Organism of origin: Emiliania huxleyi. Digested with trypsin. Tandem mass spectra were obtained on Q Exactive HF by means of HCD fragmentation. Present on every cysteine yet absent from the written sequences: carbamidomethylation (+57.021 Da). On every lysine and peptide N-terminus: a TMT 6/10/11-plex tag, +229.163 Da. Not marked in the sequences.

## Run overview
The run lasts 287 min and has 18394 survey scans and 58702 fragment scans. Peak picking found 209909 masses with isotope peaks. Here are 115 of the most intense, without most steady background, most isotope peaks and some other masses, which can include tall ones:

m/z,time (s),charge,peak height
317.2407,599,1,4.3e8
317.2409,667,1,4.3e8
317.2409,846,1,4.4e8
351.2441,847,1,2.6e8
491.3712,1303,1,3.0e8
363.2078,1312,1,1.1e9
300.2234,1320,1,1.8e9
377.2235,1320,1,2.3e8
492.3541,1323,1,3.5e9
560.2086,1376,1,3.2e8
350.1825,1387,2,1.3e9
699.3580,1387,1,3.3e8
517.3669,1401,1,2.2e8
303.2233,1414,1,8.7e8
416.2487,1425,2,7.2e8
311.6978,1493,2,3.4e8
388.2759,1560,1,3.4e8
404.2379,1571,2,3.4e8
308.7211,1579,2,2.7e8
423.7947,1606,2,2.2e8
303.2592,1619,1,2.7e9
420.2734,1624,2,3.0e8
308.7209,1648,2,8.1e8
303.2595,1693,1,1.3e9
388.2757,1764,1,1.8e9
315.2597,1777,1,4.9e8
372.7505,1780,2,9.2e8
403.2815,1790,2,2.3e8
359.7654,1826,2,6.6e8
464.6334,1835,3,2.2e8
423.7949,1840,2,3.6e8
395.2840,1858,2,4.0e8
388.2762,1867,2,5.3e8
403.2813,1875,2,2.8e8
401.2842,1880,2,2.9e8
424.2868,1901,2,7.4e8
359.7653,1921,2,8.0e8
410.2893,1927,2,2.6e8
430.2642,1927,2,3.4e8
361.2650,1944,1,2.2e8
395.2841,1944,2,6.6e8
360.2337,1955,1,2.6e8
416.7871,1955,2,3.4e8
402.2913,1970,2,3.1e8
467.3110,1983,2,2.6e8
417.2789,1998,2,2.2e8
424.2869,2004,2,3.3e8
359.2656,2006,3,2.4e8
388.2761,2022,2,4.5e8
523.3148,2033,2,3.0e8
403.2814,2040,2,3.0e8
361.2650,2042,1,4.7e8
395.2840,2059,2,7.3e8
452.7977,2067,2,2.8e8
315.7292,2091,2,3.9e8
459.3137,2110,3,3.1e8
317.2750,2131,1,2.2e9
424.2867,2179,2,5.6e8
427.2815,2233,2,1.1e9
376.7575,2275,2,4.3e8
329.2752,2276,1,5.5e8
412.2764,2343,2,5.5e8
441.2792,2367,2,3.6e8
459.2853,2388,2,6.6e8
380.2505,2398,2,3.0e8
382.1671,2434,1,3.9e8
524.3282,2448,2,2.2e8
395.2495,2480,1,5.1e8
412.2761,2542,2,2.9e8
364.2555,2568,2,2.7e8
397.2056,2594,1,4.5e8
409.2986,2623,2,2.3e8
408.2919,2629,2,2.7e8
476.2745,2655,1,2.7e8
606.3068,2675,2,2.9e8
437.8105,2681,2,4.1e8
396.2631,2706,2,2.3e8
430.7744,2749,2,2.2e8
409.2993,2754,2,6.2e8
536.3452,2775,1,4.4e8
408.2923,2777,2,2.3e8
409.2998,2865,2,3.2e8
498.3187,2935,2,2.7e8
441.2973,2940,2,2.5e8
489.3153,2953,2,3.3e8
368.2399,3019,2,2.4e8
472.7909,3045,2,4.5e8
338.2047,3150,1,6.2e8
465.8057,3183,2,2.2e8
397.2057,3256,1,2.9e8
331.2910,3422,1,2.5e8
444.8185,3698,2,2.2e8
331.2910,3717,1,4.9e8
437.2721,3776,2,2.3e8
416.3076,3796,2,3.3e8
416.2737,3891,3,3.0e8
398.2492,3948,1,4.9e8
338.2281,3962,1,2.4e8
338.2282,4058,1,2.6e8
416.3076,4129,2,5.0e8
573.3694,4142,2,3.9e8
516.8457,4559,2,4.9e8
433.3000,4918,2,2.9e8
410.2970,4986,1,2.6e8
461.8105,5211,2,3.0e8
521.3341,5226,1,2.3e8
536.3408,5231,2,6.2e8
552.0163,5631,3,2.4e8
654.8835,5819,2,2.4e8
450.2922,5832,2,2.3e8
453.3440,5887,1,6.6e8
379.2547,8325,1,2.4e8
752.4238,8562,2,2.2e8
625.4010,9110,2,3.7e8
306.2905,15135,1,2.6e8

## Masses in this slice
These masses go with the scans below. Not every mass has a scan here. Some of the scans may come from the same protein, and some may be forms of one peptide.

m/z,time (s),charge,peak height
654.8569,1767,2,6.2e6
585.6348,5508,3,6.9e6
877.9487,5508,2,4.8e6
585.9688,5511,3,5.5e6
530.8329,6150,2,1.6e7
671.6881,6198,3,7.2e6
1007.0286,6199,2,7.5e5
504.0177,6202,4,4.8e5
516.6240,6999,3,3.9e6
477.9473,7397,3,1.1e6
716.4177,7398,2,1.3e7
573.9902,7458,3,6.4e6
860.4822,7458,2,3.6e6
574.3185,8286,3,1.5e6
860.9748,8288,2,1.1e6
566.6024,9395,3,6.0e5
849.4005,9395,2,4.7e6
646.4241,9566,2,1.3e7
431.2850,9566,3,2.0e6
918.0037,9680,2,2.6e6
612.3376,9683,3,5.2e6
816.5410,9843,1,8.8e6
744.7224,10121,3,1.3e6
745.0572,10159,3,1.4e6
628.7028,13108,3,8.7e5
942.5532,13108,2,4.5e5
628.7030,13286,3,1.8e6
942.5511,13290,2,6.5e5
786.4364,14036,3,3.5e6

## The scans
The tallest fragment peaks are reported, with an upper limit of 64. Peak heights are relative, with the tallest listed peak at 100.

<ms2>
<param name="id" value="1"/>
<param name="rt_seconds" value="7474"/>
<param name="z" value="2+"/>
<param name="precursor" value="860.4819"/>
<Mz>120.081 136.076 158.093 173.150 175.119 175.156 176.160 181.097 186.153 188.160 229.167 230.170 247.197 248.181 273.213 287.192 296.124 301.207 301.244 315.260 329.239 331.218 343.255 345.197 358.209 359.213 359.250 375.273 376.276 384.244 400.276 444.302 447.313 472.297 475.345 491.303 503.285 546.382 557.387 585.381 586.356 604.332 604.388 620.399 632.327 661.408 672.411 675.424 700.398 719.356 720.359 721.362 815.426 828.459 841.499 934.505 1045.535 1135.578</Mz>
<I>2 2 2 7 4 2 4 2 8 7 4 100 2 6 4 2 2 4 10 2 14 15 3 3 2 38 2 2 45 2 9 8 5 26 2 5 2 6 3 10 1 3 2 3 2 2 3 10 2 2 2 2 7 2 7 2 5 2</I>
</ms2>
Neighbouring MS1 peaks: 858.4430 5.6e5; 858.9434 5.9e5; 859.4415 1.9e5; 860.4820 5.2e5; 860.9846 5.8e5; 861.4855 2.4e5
Assignments:
376.276: y1 +K
491.303: y2 +D
604.388: y3 +L
675.424: y4 +A
934.505: y7 +GSD
1135.578: y9 +SN
359.213: b1 +E
472.297: b2 +L
585.381: b3 +I
672.411: b4 +S
1045.535: b8
359.250: y1-NH3
331.218: a1
444.302: a2
557.387: a3
230.170: whole tag
Rank 1: ELISNGSDALDK (0.99)

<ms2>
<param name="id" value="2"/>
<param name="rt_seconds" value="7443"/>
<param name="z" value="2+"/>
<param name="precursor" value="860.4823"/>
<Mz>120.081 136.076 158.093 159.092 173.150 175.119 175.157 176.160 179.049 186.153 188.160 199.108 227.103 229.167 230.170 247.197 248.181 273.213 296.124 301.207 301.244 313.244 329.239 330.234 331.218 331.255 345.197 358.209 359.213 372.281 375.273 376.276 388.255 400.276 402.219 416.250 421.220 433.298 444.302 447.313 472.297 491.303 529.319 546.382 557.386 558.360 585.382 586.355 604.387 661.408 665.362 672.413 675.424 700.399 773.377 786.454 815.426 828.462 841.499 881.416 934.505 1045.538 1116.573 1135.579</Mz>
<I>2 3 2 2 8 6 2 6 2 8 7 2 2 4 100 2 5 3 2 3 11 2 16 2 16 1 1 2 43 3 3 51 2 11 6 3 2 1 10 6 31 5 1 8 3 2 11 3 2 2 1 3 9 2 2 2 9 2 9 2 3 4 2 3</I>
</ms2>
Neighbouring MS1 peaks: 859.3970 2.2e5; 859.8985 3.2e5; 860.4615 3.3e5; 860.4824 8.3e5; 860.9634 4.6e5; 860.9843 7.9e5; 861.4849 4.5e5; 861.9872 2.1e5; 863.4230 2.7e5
The same precursor as scan 1. Shared peaks include scan 1's b4, b8, y1, y2, y3, y4, y7 and y9.
Assignments:
376.276: y1 +K
491.303: y2 +D
604.387: y3 +L
675.424: y4 +A
934.505: y7 +GSD
1135.579: y9 +SN
359.213: b1 +E
472.297: b2 +L
585.382: b3 +I
672.413: b4 +S
786.454: b5 +N
1045.538: b8 +GSD
1116.573: b9 +A
331.218: a1
444.302: a2
557.386: a3
230.170: whole tag
Rank 1: ELISNGSDALDK (0.99)

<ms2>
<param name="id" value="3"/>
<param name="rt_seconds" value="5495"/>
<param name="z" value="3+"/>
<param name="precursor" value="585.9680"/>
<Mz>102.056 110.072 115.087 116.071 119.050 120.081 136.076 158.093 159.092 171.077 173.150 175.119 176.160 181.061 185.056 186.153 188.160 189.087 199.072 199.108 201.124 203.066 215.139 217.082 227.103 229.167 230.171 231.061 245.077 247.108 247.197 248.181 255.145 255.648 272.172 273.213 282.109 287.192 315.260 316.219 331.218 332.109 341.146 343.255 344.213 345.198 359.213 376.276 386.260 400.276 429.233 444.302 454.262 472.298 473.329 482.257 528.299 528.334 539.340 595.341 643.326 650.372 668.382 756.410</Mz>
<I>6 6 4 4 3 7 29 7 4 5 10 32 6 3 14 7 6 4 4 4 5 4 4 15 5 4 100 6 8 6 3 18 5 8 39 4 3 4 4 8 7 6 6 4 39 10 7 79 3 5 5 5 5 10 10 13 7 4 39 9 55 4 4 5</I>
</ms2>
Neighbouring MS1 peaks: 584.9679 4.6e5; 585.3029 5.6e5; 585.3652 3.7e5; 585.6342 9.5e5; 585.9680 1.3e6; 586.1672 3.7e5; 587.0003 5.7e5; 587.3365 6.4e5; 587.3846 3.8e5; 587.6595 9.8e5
Assignments:
376.276: y1 +K
539.340: y2 +Y
668.382: y3 +E
344.213: b1 +N
528.299: b3 +PS
643.326: b4 +D
756.410: b5 +I
650.372: y3-H2O
316.219: a1
332.109: internal TDD
102.056: Imm-E
136.076: Imm-Y
230.171: whole tag
Rank 1: NPSDITDDEYK at M+1 (0.99)

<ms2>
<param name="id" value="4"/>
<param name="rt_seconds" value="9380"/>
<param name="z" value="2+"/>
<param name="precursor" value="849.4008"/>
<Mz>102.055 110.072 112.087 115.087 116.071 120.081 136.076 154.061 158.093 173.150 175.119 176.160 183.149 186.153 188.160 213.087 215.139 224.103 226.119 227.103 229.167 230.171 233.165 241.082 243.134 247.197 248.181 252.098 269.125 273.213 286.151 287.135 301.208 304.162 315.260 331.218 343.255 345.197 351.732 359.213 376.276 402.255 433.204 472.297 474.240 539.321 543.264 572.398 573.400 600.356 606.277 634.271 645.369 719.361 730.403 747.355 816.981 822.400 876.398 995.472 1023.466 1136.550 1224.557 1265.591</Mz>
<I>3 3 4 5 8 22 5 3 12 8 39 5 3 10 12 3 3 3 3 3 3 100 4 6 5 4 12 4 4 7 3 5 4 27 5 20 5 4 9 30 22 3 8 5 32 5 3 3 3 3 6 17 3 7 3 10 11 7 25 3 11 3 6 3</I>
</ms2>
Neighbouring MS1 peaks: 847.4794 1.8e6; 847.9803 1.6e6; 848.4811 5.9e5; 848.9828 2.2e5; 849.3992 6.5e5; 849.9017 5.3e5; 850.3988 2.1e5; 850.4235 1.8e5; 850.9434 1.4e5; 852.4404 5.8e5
Assignments:
175.119: y1 +R
304.162: y2 +E
433.204: y3 +E
822.400: y6 +FLE
1224.557: y9 +CLE
359.213: b1 +E
474.240: b2 +D
634.271: b3 +C
747.355: b4 +L
876.398: b5 +E
1023.466: b6 +F
1136.550: b7 +L
1265.591: b8 +E
158.093: y1-NH3
286.151: y2-H2O
287.135: y2-NH3
331.218: a1
606.277: a3
719.361: a4
995.472: a6
215.139: internal LE-CO
243.134: internal LE
102.055: Imm-E
112.087: Imm-R-NH3
120.081: Imm-F
230.171: whole tag
Rank 1: EDCLEFLEEER (0.99)

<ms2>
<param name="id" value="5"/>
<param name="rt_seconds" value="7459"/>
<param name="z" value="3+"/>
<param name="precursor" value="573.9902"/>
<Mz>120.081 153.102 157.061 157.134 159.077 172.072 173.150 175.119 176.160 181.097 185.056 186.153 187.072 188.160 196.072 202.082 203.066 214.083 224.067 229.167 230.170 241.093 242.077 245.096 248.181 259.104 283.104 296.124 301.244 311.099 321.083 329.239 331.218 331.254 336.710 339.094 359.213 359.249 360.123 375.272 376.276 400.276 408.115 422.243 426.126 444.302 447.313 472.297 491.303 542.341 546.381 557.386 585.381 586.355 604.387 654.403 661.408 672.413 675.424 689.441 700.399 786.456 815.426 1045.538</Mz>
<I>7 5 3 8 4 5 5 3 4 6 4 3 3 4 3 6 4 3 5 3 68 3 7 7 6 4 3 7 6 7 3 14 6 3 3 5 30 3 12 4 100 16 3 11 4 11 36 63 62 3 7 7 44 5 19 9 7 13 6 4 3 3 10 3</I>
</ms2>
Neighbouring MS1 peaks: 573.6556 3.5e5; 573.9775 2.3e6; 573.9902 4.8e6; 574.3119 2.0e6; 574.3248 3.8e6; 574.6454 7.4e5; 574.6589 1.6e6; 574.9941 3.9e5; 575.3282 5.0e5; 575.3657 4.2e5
Same neutral mass as scan 1, in a different charge state and at about the same time. Shared peaks include that scan's b2, b3, b4, b8, y1, y2, y3 and y4.
Assignments:
376.276: y1 +K
491.303: y2 +D
604.387: y3 +L
675.424: y4 +A
359.213: b1 +E
472.297: b2 +L
585.381: b3 +I
672.413: b4 +S
786.456: b5 +N
1045.538: b8 +GSD
359.249: y1-NH3
654.403: b4-H2O
331.218: a1
444.302: a2
557.386: a3
159.077: internal DA-CO
172.072: internal NG
185.056: internal SD-H2O
187.072: internal DA
202.082: internal SN
203.066: internal SD
241.093: internal SNG-H2O
259.104: internal SNG
230.170: whole tag
Rank 1: ELISNGSDALDK (0.99)

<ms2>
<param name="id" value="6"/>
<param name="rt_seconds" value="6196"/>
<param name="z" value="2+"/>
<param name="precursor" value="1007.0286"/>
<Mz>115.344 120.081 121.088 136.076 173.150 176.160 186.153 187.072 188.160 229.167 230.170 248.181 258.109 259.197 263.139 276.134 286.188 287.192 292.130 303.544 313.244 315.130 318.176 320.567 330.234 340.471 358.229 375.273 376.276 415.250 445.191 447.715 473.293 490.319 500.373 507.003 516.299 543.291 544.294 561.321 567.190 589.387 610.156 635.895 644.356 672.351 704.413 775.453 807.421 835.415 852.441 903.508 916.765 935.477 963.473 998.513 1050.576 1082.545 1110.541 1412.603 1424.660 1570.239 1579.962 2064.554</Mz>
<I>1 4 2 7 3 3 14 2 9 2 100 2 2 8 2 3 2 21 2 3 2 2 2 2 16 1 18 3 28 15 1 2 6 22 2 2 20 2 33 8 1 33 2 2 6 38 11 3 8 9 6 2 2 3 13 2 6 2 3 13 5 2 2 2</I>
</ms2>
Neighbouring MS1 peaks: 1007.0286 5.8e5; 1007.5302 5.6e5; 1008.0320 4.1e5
Assignments:
376.276: y1 +K
490.319: y2 +N
589.387: y3 +V
704.413: y4 +D
775.453: y5 +A
903.508: y6 +Q
1050.576: y7 +F
287.192: b1 +G
358.229: b2 +A
415.250: b3 +G
544.294: b4 +E
672.351: b5 +Q
835.415: b6 +Y
963.473: b7 +Q
1110.541: b8 +F
1424.660: b11 +QAD
473.293: y2-NH3
259.197: a1
330.234: a2
516.299: a4
644.356: a5
807.421: a6
935.477: a7
1082.545: a8
998.513: p-NH3²⁺
187.072: internal GE
258.109: internal EQ
276.134: internal QF
292.130: internal QY
315.130: internal GEQ
120.081: Imm-F
136.076: Imm-Y
230.170: whole tag
Rank 1: GAGEQYQFQADVNK (0.99)

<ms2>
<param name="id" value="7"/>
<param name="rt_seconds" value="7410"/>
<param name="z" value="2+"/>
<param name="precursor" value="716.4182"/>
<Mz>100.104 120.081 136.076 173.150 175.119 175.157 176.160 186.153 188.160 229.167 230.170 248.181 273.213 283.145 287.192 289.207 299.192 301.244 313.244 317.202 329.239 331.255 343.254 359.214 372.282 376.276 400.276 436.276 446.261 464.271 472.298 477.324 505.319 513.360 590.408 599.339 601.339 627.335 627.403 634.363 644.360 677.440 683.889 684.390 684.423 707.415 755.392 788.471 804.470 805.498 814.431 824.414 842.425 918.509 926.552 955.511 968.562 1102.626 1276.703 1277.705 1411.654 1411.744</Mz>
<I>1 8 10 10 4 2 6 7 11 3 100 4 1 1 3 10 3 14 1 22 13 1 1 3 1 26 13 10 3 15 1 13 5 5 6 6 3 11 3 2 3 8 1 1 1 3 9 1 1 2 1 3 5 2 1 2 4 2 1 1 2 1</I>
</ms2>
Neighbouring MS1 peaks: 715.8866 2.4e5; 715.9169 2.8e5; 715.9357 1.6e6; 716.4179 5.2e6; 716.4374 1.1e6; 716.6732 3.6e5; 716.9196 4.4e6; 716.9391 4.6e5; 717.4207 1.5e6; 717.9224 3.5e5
Assignments:
376.276: y1 +K
477.324: y2 +T
590.408: y3 +L
677.440: y4 +S
805.498: y5 +Q
968.562: y6 +Y
317.202: b1 +S
464.271: b2 +F
627.335: b3 +Y
755.392: b4 +Q
842.425: b5 +S
955.511: b6 +L
788.471: y5-NH3
446.261: b2-H2O
824.414: b5-H2O
289.207: a1
436.276: a2
599.339: a3
814.431: a5
707.415: p-H2O²⁺
120.081: Imm-F
136.076: Imm-Y
230.170: whole tag
Rank 1: SFYQSLTK (0.99)

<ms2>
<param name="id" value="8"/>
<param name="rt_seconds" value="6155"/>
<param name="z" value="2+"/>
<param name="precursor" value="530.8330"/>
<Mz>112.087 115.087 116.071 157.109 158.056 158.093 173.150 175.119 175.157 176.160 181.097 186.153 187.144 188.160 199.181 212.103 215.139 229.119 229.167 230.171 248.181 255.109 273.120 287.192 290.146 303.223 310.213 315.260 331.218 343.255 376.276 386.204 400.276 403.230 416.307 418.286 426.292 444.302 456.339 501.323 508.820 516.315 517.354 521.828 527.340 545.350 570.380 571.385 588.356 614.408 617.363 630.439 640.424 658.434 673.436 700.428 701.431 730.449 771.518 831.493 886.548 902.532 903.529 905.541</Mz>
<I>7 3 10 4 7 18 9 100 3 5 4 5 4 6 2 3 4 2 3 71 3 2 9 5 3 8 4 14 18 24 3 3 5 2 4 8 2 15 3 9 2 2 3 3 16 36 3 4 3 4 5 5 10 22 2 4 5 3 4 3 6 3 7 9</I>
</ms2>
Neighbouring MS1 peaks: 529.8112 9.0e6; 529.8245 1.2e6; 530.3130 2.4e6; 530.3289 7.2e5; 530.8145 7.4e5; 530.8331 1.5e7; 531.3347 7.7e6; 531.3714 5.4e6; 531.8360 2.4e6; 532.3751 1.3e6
Assignments:
175.119: y1 +R
290.146: y2 +D
403.230: y3 +I
516.315: y4 +L
617.363: y5 +T
730.449: y6 +L
331.218: b1 +T
444.302: b2 +L
545.350: b3 +T
658.434: b4 +L
771.518: b5 +I
886.548: b6 +D
157.109: y1-H2O
158.093: y1-NH3
273.120: y2-NH3
386.204: y3-NH3
426.292: b2-H2O
527.340: b3-H2O
640.424: b4-H2O
303.223: a1
416.307: a2
517.354: a3
630.439: a4
521.828: p-H2O²⁺
187.144: internal LT-CO
215.139: internal LT
229.119: internal ID
112.087: Imm-R-NH3
230.171: whole tag
Rank 1: TLTLIDR (0.99)

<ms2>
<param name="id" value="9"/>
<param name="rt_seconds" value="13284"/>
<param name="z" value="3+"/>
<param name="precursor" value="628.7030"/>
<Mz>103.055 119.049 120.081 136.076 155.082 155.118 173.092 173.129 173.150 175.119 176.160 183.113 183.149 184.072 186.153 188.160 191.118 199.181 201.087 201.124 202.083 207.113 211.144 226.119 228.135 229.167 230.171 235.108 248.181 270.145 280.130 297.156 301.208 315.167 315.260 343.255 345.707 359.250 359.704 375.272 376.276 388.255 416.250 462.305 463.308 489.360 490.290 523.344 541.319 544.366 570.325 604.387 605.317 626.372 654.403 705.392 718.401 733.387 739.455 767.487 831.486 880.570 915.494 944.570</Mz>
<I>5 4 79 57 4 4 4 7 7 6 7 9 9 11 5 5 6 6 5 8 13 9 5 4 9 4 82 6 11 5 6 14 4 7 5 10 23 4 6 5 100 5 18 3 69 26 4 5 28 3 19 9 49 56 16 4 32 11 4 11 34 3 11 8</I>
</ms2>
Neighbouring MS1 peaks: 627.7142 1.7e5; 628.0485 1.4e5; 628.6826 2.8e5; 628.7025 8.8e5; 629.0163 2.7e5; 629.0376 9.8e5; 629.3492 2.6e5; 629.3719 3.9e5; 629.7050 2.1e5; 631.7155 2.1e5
Assignments:
376.276: y1 +K
463.308: y2 +S
626.372: y3 +Y
739.455: y4 +L
343.255: b1 +L
490.290: b2 +M[Oxidation]
605.317: b3 +D
718.401: b4 +I
831.486: b5 +I
944.570: b6 +I
359.250: y1-NH3
541.319: b3-CH4SO
654.403: b4-CH4SO
767.487: b5-CH4SO
880.570: b6-CH4SO
315.260: a1
173.129: internal SL-CO
183.113: internal SL-H2O
184.072: internal NS-H2O
201.124: internal SL
202.083: internal NS
228.135: internal IN
297.156: internal INS-H2O
315.167: internal INS
136.076: Imm-Y
230.171: whole tag
Rank 1: LM[Oxidation]DIIINSLYSK (0.99)

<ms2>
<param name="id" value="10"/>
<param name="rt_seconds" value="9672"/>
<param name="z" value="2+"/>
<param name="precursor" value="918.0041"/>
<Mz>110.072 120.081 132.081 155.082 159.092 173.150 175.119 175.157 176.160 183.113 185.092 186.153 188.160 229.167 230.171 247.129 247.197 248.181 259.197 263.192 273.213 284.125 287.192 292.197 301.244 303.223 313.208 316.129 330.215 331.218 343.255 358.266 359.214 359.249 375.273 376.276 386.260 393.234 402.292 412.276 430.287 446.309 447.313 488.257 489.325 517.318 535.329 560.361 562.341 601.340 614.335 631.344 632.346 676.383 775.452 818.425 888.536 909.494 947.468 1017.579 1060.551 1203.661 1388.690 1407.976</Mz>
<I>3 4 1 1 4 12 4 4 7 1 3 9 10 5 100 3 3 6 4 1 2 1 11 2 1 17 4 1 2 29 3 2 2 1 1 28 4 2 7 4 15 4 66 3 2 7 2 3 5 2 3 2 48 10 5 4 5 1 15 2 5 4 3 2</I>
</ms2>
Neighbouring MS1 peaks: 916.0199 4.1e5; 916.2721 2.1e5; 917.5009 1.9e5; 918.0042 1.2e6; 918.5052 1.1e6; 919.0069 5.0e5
Assignments:
376.276: y1 +K
447.313: y2 +A
562.341: y3 +D
676.383: y4 +N
775.452: y5 +V
888.536: y6 +L
1017.579: y7 +E
1203.661: y8 +W
331.218: b1 +T
430.287: b2 +V
517.318: b3 +S
632.346: b4 +D
818.425: b5 +W
947.468: b6 +E
1060.551: b7 +L
1388.690: b10 +VND
358.266: y1-H2O
359.249: y1-NH3
412.276: b2-H2O
614.335: b4-H2O
303.223: a1
402.292: a2
489.325: a3
909.494: p-NH3²⁺
316.129: internal WE
159.092: Imm-W
230.171: whole tag
Rank 1: TVSDWELVNDAK (0.99)

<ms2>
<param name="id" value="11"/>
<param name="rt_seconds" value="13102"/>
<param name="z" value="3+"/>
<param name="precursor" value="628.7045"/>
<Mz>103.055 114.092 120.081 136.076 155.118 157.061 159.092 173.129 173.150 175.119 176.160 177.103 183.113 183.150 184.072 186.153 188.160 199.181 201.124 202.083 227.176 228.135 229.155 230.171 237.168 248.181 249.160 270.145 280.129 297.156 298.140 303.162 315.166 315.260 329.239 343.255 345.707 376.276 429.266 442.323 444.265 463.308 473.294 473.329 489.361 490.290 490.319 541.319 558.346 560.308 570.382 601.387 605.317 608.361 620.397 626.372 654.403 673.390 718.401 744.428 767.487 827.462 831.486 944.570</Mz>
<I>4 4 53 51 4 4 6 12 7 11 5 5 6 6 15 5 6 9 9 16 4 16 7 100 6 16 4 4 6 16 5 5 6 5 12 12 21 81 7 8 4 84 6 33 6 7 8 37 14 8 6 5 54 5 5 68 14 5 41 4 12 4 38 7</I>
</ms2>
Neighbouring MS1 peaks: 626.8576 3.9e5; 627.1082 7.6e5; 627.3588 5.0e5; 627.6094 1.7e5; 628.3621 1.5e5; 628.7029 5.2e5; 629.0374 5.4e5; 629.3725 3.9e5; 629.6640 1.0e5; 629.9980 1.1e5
Same precursor as scan 9, but 3 min earlier. The peaks in common include scan 9's b2, b3, b4, b5, b6, y1, y2 and y3.
Assignments:
376.276: y1 +K
463.308: y2 +S
626.372: y3 +Y
343.255: b1 +L
490.290: b2 +M[Oxidation]
605.317: b3 +D
718.401: b4 +I
831.486: b5 +I
944.570: b6 +I
608.361: y3-H2O
541.319: b3-CH4SO
654.403: b4-CH4SO
767.487: b5-CH4SO
315.260: a1
173.129: internal SL-CO
183.113: internal SL-H2O
184.072: internal NS-H2O
199.181: internal II-CO
201.124: internal SL
202.083: internal NS
227.176: internal II
228.135: internal IN
297.156: internal INS-H2O
315.166: internal INS
136.076: Imm-Y
230.171: whole tag
Rank 1: LM[Oxidation]DIIINSLYSK (0.99)

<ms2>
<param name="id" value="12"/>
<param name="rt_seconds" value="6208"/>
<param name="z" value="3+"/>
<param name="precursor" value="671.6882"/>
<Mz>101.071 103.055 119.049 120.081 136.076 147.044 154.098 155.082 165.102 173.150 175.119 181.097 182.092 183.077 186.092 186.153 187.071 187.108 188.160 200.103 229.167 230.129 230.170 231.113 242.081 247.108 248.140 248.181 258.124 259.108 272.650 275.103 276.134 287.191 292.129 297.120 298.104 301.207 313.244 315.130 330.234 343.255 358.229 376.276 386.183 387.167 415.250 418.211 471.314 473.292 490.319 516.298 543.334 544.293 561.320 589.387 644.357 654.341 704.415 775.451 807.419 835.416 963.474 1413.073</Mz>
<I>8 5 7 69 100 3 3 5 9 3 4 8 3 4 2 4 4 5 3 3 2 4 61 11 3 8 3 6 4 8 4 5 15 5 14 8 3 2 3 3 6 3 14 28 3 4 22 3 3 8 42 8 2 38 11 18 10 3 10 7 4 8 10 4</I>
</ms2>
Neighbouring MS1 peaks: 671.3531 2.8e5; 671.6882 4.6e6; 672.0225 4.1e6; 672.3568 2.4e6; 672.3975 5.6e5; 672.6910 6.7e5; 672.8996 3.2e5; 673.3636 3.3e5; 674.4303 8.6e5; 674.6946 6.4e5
Same neutral mass as scan 6, at another charge and at about the same time. Shared peaks include scan 6's b4, b6, b7, y1, y2, y3, y4 and y5.
Assignments:
376.276: y1 +K
490.319: y2 +N
589.387: y3 +V
704.415: y4 +D
775.451: y5 +A
287.191: b1 +G
358.229: b2 +A
415.250: b3 +G
544.293: b4 +E
835.416: b6 +QY
963.474: b7 +Q
473.292: y2-NH3
654.341: b5-H2O
330.234: a2
516.298: a4
807.419: a6
187.071: internal GE
200.103: internal QA
248.140: internal QF-CO
276.134: internal QF
292.129: internal QY
297.120: internal GEQ-H2O
315.130: internal GEQ
101.071: Imm-Q
120.081: Imm-F
136.076: Imm-Y
230.170: whole tag
Rank 1: GAGEQYQFQADVNK (0.99)

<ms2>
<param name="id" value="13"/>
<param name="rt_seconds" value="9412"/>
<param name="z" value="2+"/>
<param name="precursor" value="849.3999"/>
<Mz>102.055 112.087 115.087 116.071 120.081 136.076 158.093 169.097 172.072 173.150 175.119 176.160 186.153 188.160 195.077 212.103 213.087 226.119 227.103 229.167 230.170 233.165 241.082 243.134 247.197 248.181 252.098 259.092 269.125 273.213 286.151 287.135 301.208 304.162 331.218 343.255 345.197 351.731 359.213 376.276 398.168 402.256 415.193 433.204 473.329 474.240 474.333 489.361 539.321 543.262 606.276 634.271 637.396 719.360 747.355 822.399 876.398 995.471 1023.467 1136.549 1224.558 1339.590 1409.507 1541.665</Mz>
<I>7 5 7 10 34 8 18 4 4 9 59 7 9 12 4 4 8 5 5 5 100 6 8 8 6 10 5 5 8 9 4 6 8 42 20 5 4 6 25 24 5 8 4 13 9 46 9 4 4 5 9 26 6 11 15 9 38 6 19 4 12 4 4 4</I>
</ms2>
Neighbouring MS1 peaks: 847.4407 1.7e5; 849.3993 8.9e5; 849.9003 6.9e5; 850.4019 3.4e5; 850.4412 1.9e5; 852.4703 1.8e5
The same precursor as scan 4. Shared peaks include that scan's b5, b6, b7, y1, y2, y3, y6 and y9.
Assignments:
175.119: y1 +R
304.162: y2 +E
433.204: y3 +E
822.399: y6 +FLE
1224.558: y9 +CLE
1339.590: y10 +D
359.213: b1 +E
474.240: b2 +D
634.271: b3 +C
747.355: b4 +L
876.398: b5 +E
1023.467: b6 +F
1136.549: b7 +L
158.093: y1-NH3
286.151: y2-H2O
287.135: y2-NH3
415.193: y3-H2O
331.218: a1
606.276: a3
719.360: a4
995.471: a6
241.082: internal EE-H2O
243.134: internal LE
259.092: internal EE
102.055: Imm-E
112.087: Imm-R-NH3
120.081: Imm-F
230.170: whole tag
Rank 1: EDCLEFLEEER (0.99)

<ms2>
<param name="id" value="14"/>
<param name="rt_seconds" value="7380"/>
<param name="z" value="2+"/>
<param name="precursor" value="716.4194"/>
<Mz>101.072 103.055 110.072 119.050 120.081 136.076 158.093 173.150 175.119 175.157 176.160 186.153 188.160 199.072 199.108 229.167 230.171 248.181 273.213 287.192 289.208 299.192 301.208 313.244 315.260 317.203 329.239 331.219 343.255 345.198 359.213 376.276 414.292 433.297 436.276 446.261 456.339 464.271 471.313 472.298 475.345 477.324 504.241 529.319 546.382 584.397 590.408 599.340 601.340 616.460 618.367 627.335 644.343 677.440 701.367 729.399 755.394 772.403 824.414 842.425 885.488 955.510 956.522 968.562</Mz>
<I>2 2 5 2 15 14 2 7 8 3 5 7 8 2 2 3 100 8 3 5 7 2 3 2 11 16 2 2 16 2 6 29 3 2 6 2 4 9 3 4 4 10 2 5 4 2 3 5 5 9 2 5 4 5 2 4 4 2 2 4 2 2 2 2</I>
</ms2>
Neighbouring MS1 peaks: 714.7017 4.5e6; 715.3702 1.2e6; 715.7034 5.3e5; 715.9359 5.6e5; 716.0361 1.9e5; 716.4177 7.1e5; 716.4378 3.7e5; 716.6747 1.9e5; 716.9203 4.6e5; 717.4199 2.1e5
Same precursor as scan 7. The peaks in common include scan 7's b4, b5, b6, y1, y2, y3, y4 and y6.
Assignments:
376.276: y1 +K
477.324: y2 +T
590.408: y3 +L
677.440: y4 +S
968.562: y6 +YQ
317.203: b1 +S
464.271: b2 +F
627.335: b3 +Y
755.394: b4 +Q
842.425: b5 +S
955.510: b6 +L
446.261: b2-H2O
824.414: b5-H2O
289.208: a1
436.276: a2
599.340: a3
101.072: Imm-Q
120.081: Imm-F
136.076: Imm-Y
230.171: whole tag
Rank 1: SFYQSLTK (0.99)
Further peaks fit a co-eluting peptide: IADDGALAVK (2+), giving b2 414.292, y2 475.345, b3 529.319, y3 546.382, b4 644.343, b5 701.367, b6 772.403, b7 885.488, b8 956.522

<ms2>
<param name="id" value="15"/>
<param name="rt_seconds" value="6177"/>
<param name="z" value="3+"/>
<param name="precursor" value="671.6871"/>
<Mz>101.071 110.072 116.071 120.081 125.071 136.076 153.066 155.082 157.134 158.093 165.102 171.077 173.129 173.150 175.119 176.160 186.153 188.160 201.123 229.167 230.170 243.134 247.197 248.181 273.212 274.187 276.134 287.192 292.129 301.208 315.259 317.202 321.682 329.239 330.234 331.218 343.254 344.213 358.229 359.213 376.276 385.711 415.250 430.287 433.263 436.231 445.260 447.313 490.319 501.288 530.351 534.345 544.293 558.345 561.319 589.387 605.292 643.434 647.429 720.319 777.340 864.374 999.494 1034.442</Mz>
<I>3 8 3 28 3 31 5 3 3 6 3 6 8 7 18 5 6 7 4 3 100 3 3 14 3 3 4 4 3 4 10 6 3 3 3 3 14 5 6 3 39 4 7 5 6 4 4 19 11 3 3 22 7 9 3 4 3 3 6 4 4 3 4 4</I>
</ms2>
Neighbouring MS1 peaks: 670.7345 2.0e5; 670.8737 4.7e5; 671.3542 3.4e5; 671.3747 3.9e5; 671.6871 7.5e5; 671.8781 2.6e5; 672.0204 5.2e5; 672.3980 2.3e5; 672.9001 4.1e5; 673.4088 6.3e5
Assignments:
376.276: y1 +K
447.313: y2 +A
534.345: y3 +S
647.429: y4 +I
287.192: b1 +G
344.213: b2 +G
445.260: b3 +T
605.292: b4 +C
720.319: b5 +D
777.340: b6 +G
864.374: b7 +S
430.287: y2-NH3
415.250: y6-H2O²⁺
1034.442: b9-H2O
230.170: whole tag
Rank 1: GGTCDGSTSIEAISAK at M+1 (0.90); alternatively GAGEQYQFQADVNK (0.05)

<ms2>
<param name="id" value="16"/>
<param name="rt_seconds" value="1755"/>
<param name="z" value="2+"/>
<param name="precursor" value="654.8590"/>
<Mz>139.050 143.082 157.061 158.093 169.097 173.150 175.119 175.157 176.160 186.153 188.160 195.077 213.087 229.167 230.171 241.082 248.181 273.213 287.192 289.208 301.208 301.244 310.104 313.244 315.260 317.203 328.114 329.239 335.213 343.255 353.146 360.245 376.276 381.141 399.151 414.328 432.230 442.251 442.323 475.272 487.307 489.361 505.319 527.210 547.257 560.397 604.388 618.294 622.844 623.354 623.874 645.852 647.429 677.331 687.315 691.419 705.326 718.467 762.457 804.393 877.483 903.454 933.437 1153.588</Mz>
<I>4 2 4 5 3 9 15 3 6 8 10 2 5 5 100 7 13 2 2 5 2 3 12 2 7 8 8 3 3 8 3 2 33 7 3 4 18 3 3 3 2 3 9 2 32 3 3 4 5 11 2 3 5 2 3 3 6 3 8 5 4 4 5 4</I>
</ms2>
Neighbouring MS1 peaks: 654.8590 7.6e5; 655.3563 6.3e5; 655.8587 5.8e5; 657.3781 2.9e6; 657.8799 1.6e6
Assignments:
376.276: y1 +K
505.319: y2 +E
604.388: y3 +V
691.419: y4 +S
762.457: y5 +A
877.483: y6 +D
317.203: b1 +S
432.230: b2 +D
547.257: b3 +D
618.294: b4 +A
705.326: b5 +S
804.393: b6 +V
933.437: b7 +E
487.307: y2-H2O
687.315: b5-H2O
289.208: a1
677.331: a5
645.852: p-H2O²⁺
230.171: whole tag
Rank 1: SDDASVEK (0.99)

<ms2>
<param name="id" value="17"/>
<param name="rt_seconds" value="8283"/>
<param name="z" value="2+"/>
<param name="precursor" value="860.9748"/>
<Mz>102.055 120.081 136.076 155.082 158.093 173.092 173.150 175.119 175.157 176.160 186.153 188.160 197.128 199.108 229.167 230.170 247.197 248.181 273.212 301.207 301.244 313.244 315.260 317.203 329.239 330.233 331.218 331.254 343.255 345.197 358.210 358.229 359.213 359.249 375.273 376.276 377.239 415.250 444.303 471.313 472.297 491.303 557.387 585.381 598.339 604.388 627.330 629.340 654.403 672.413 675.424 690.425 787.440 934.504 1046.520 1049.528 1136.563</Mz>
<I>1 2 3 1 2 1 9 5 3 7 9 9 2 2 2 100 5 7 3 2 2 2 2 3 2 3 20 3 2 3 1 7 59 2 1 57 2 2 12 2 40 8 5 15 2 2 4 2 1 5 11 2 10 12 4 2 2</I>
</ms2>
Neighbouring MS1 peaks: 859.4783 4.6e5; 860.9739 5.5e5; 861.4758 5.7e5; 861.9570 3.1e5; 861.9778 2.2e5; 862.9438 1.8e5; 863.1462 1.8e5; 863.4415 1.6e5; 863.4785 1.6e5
Relative to scan 2, the neutral mass is about 0.98 Da heavier. The peaks in common include that scan's b2, b3, b4, y1, y2, y3, y4 and y7. Moved by the same mass: that scan's b5 to 787.440, b8 to 1046.520, y9 to 1136.563.
Assignments:
376.276: y1 +K
491.303: y2 +D
604.388: y3 +L
675.424: y4 +A
934.504: y7 +GSD
1049.528: y8 +N[Deamidated]
1136.563: y9 +S
359.213: b1 +E
472.297: b2 +L
585.381: b3 +I
672.413: b4 +S
787.440: b5 +N[Deamidated]
1046.520: b8 +GSD
359.249: y1-NH3
654.403: b4-H2O
331.218: a1
444.303: a2
557.387: a3
102.055: Imm-E
230.170: whole tag
Rank 1: ELISN[Deamidated]GSDALDK (0.99)

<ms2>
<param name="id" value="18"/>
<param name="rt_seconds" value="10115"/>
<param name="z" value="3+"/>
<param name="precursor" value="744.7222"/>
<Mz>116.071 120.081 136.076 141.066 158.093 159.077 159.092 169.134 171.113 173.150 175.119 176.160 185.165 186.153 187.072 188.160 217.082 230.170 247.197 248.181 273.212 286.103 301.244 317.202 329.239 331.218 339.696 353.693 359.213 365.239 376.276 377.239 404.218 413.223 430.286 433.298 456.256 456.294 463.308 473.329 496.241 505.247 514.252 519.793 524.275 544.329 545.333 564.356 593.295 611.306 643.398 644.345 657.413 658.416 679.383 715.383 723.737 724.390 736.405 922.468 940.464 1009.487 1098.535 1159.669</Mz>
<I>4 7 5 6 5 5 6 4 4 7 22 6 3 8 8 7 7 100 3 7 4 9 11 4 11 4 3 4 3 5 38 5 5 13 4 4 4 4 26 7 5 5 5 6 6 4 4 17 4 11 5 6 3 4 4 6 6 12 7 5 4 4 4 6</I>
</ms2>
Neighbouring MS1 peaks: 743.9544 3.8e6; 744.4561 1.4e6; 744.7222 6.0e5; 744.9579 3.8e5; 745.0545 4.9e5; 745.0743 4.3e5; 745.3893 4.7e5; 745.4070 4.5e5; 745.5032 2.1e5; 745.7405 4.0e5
Assignments:
376.276: y1 +K
463.308: y2 +S
564.356: y3 +T
679.383: y4 +D
736.405: y5 +G
922.468: y7 +GE
377.239: b1 +F
524.275: b2 +M[Oxidation]
611.306: b3 +S
724.390: b4 +L
940.464: b6 +TD
1098.535: b8 +SA
593.295: b3-H2O
1009.487: b7-H2O
120.081: Imm-F
230.170: whole tag
Rank 1: FM[Oxidation]SLTDSAVLGEGDTSK (0.99)

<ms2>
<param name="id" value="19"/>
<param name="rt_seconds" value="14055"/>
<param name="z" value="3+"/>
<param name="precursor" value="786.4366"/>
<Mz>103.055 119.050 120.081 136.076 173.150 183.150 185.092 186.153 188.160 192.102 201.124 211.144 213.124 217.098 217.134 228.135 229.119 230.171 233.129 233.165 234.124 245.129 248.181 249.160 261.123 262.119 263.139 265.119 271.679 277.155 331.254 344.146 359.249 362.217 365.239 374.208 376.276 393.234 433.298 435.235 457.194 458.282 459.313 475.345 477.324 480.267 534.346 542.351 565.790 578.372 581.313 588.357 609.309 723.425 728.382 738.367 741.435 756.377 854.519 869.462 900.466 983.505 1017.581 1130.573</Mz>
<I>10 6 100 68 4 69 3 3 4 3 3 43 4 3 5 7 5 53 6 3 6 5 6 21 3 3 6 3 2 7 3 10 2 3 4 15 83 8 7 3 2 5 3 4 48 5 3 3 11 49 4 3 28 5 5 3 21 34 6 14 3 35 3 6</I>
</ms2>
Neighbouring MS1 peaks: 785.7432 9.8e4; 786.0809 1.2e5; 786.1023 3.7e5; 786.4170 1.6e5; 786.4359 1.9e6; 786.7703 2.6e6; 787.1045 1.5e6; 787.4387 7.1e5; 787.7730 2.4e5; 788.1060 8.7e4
Assignments:
376.276: y1 +K
477.324: y2 +T
578.372: y3 +T
741.435: y4 +Y
854.519: y5 +L
1017.581: y6 +Y
393.234: b1 +Y
480.267: b2 +S
609.309: b3 +E
756.377: b4 +F
869.462: b5 +I
983.505: b6 +N
1130.573: b7 +F
359.249: y1-NH3
459.313: y2-H2O
723.425: y4-H2O
362.217: y4-H2O²⁺
738.367: b4-H2O
365.239: a1
581.313: a3
728.382: a4
183.150: internal PI-CO
211.144: internal PI
217.134: internal FP-CO
228.135: internal IN
234.124: internal NF-CO
245.129: internal FP
249.160: internal IY-CO
262.119: internal NF
265.119: internal YT
277.155: internal IY
374.208: internal PIY
120.081: Imm-F
136.076: Imm-Y
230.171: whole tag
Rank 1: YSEFINFPIYLYTTK (0.99)

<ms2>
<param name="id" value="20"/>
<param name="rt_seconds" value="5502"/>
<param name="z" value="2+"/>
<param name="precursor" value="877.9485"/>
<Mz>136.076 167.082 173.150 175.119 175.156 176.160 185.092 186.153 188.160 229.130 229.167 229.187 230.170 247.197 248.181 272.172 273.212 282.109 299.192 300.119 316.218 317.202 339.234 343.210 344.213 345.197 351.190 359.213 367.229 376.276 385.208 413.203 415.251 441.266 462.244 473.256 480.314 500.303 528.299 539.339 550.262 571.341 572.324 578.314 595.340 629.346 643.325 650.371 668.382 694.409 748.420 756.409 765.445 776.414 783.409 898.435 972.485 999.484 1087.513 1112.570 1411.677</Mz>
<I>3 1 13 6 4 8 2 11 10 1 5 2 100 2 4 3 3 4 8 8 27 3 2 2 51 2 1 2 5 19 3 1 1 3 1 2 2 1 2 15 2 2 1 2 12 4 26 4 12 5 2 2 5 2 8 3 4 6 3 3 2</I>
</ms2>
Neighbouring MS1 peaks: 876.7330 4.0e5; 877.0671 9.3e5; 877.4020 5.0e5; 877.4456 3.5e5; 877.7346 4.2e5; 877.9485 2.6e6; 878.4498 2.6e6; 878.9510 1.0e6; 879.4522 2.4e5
Assignments:
376.276: y1 +K
539.339: y2 +Y
668.382: y3 +E
783.409: y4 +D
898.435: y5 +D
999.484: y6 +T
1112.570: y7 +I
1411.677: y10 +PSD
344.213: b1 +N
441.266: b2 +P
528.299: b3 +S
643.325: b4 +D
756.409: b5 +I
972.485: b7 +TD
1087.513: b8 +D
650.371: y3-H2O
316.218: a1
500.303: a3
167.082: internal PS-H2O
185.092: internal PS
282.109: internal PSD-H2O
300.119: internal PSD
413.203: internal PSDI
136.076: Imm-Y
230.170: whole tag
Rank 1: NPSDITDDEYK (0.99)

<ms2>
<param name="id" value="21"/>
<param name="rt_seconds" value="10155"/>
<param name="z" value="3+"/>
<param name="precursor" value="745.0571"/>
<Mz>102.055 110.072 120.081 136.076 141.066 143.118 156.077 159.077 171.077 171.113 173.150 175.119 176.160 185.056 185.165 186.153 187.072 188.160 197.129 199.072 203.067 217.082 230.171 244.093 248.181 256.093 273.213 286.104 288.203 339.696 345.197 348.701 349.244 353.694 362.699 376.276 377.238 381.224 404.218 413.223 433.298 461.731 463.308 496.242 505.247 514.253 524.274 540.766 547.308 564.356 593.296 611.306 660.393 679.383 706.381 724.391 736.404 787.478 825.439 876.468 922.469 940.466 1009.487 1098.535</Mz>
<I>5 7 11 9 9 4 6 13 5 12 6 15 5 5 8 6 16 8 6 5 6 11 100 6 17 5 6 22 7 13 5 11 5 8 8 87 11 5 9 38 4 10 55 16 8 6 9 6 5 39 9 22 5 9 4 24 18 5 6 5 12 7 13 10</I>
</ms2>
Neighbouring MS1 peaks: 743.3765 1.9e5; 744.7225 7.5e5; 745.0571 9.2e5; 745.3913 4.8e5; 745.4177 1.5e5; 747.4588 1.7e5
Assignments:
376.276: y1 +K
463.308: y2 +S
564.356: y3 +T
679.383: y4 +D
736.404: y5 +G
922.469: y7 +GE
377.238: b1 +F
524.274: b2 +M[Oxidation]
611.306: b3 +S
724.391: b4 +L
825.439: b5 +T
940.466: b6 +D
1098.535: b8 +SA
547.308: b3-CH4SO
593.296: b3-H2O
660.393: b4-CH4SO
706.381: b4-H2O
876.468: b6-CH4SO
1009.487: b7-H2O
349.244: a1
141.066: internal SA-H2O
143.118: internal AV-CO
159.077: internal SA
171.113: internal AV
185.056: internal DS-H2O
187.072: internal GE
199.072: internal TD-H2O
203.067: internal DS
217.082: internal TD
244.093: internal GEG
102.055: Imm-E
120.081: Imm-F
230.171: whole tag
Rank 1: FM[Oxidation]SLTDSAVLGEGDTSK at M+1 (0.99)

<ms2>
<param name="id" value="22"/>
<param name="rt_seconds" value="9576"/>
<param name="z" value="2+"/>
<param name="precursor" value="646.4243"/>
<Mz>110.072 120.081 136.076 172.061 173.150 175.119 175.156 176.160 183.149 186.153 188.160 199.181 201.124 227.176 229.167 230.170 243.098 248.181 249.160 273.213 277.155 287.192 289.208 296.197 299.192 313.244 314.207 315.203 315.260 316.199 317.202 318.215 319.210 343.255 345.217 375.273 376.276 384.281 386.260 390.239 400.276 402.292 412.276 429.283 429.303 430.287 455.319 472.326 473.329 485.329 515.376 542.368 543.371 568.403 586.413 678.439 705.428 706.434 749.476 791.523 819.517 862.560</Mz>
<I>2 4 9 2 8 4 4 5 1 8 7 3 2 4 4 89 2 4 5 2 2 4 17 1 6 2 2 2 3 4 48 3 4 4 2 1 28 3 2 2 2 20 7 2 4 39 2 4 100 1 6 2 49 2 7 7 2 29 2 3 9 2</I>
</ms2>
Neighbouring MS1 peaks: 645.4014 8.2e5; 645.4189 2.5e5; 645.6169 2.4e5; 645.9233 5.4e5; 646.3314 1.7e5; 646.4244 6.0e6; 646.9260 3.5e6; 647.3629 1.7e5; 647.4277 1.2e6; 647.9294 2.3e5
Assignments:
376.276: y1 +K
473.329: y2 +P
586.413: y3 +I
749.476: y4 +Y
862.560: y5 +L
317.202: b1 +S
430.287: b2 +I
543.371: b3 +L
706.434: b4 +Y
819.517: b5 +I
455.319: y2-H2O
568.403: y3-H2O
412.276: b2-H2O
289.208: a1
402.292: a2
515.376: a3
678.439: a4
791.523: a5
199.181: internal IL-CO
227.176: internal IL
249.160: internal LY-CO
277.155: internal LY
390.239: internal ILY
136.076: Imm-Y
230.170: whole tag
Rank 1: SILYIPK (0.98)

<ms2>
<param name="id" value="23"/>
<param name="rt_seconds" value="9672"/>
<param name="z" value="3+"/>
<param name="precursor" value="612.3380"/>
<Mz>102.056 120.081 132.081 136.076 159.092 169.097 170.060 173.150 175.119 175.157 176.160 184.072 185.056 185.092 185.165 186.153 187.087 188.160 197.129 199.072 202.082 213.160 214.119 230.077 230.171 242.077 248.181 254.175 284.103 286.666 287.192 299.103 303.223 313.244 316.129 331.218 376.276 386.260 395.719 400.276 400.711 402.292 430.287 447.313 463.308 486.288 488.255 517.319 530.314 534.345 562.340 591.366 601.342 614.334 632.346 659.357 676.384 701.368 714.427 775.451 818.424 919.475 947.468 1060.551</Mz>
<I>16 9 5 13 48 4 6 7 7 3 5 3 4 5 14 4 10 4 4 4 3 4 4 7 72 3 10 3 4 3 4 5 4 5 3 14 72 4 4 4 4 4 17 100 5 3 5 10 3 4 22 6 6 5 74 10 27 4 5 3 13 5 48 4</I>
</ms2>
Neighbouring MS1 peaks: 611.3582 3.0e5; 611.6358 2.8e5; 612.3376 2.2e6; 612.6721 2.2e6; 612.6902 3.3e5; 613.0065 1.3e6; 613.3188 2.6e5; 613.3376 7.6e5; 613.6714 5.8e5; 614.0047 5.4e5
Same neutral mass as scan 10, at another charge and at about the same time. Recurring here: that scan's b5, b6, b7, y1, y2, y3, y4 and y5.
Assignments:
376.276: y1 +K
447.313: y2 +A
562.340: y3 +D
676.384: y4 +N
775.451: y5 +V
331.218: b1 +T
430.287: b2 +V
517.319: b3 +S
632.346: b4 +D
818.424: b5 +W
947.468: b6 +E
1060.551: b7 +L
659.357: y4-NH3
614.334: b4-H2O
303.223: a1
402.292: a2
919.475: a6
185.165: internal LV-CO
202.082: internal ND-CO
213.160: internal LV
214.119: internal VN
230.077: internal ND
316.129: internal WE
102.056: Imm-E
159.092: Imm-W
230.171: whole tag
Rank 1: TVSDWELVNDAK (0.99)

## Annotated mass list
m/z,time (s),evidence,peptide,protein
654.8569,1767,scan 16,SDDASVEK,Histidine kinase/HSP90-like ATPase domain-containing protein (R1D521)
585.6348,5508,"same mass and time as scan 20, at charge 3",NPSDITDDEYK,Histidine kinase/HSP90-like ATPase domain-containing protein (R1D521)
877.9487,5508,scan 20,NPSDITDDEYK,Histidine kinase/HSP90-like ATPase domain-containing protein (R1D521)
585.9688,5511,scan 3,NPSDITDDEYK at M+1,Histidine kinase/HSP90-like ATPase domain-containing protein (R1D521)
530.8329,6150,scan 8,TLTLIDR,Histidine kinase/HSP90-like ATPase domain-containing protein (R1D521)
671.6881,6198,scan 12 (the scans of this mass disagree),GAGEQYQFQADVNK,Histidine kinase/HSP90-like ATPase domain-containing protein (R1D521)
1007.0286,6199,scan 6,GAGEQYQFQADVNK,Histidine kinase/HSP90-like ATPase domain-containing protein (R1D521)
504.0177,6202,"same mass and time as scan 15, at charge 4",GGTCDGSTSIEAISAK at M+1,-
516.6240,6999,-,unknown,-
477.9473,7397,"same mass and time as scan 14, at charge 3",SFYQSLTK,Histidine kinase/HSP90-like ATPase domain-containing protein (R1D521)
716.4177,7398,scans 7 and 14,SFYQSLTK,Histidine kinase/HSP90-like ATPase domain-containing protein (R1D521)
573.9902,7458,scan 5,ELISNGSDALDK,Histidine kinase/HSP90-like ATPase domain-containing protein (R1D521)
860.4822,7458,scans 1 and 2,ELISNGSDALDK,Histidine kinase/HSP90-like ATPase domain-containing protein (R1D521)
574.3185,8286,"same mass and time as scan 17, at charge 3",ELISN[Deamidated]GSDALDK,Histidine kinase/HSP90-like ATPase domain-containing protein (R1D521)
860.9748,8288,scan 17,ELISN[Deamidated]GSDALDK,Histidine kinase/HSP90-like ATPase domain-containing protein (R1D521)
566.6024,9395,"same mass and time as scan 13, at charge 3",EDCLEFLEEER,Histidine kinase/HSP90-like ATPase domain-containing protein (R1D521)
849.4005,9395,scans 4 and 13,EDCLEFLEEER,Histidine kinase/HSP90-like ATPase domain-containing protein (R1D521)
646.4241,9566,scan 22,SILYIPK,Histidine kinase/HSP90-like ATPase domain-containing protein (R1D521)
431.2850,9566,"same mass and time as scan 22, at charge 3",SILYIPK,Histidine kinase/HSP90-like ATPase domain-containing protein (R1D521)
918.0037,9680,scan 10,TVSDWELVNDAK,Histidine kinase/HSP90-like ATPase domain-containing protein (R1D521)
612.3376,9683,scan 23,TVSDWELVNDAK,Histidine kinase/HSP90-like ATPase domain-containing protein (R1D521)
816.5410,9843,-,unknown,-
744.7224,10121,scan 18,FM[Oxidation]SLTDSAVLGEGDTSK,Histidine kinase/HSP90-like ATPase domain-containing protein (R1D521)
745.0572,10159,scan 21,FM[Oxidation]SLTDSAVLGEGDTSK at M+1,Histidine kinase/HSP90-like ATPase domain-containing protein (R1D521)
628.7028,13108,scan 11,LM[Oxidation]DIIINSLYSK,Histidine kinase/HSP90-like ATPase domain-containing protein (R1D521)
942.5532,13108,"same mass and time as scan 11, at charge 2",LM[Oxidation]DIIINSLYSK,Histidine kinase/HSP90-like ATPase domain-containing protein (R1D521)
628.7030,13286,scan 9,LM[Oxidation]DIIINSLYSK,Histidine kinase/HSP90-like ATPase domain-containing protein (R1D521)
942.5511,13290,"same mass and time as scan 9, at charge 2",LM[Oxidation]DIIINSLYSK,Histidine kinase/HSP90-like ATPase domain-containing protein (R1D521)
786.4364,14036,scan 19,YSEFINFPIYLYTTK,Histidine kinase/HSP90-like ATPase domain-containing protein (R1D521)

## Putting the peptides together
- Scans 1, 2, 3, 4, 5, 6, 7, 8, 9, 10, 11, 12, 13, 14, 16, 17, 18, 19, 20, 21, 22 and 23: 12 peptides of Histidine kinase/HSP90-like ATPase domain-containing protein (EMIHUDRAFT_449776, R1D521). These scans cover residues 37-70, 77-88, 91-107, 120-126, 173-183, 191-205, 214-225, 231-249 and 270-276 of its 785 residues.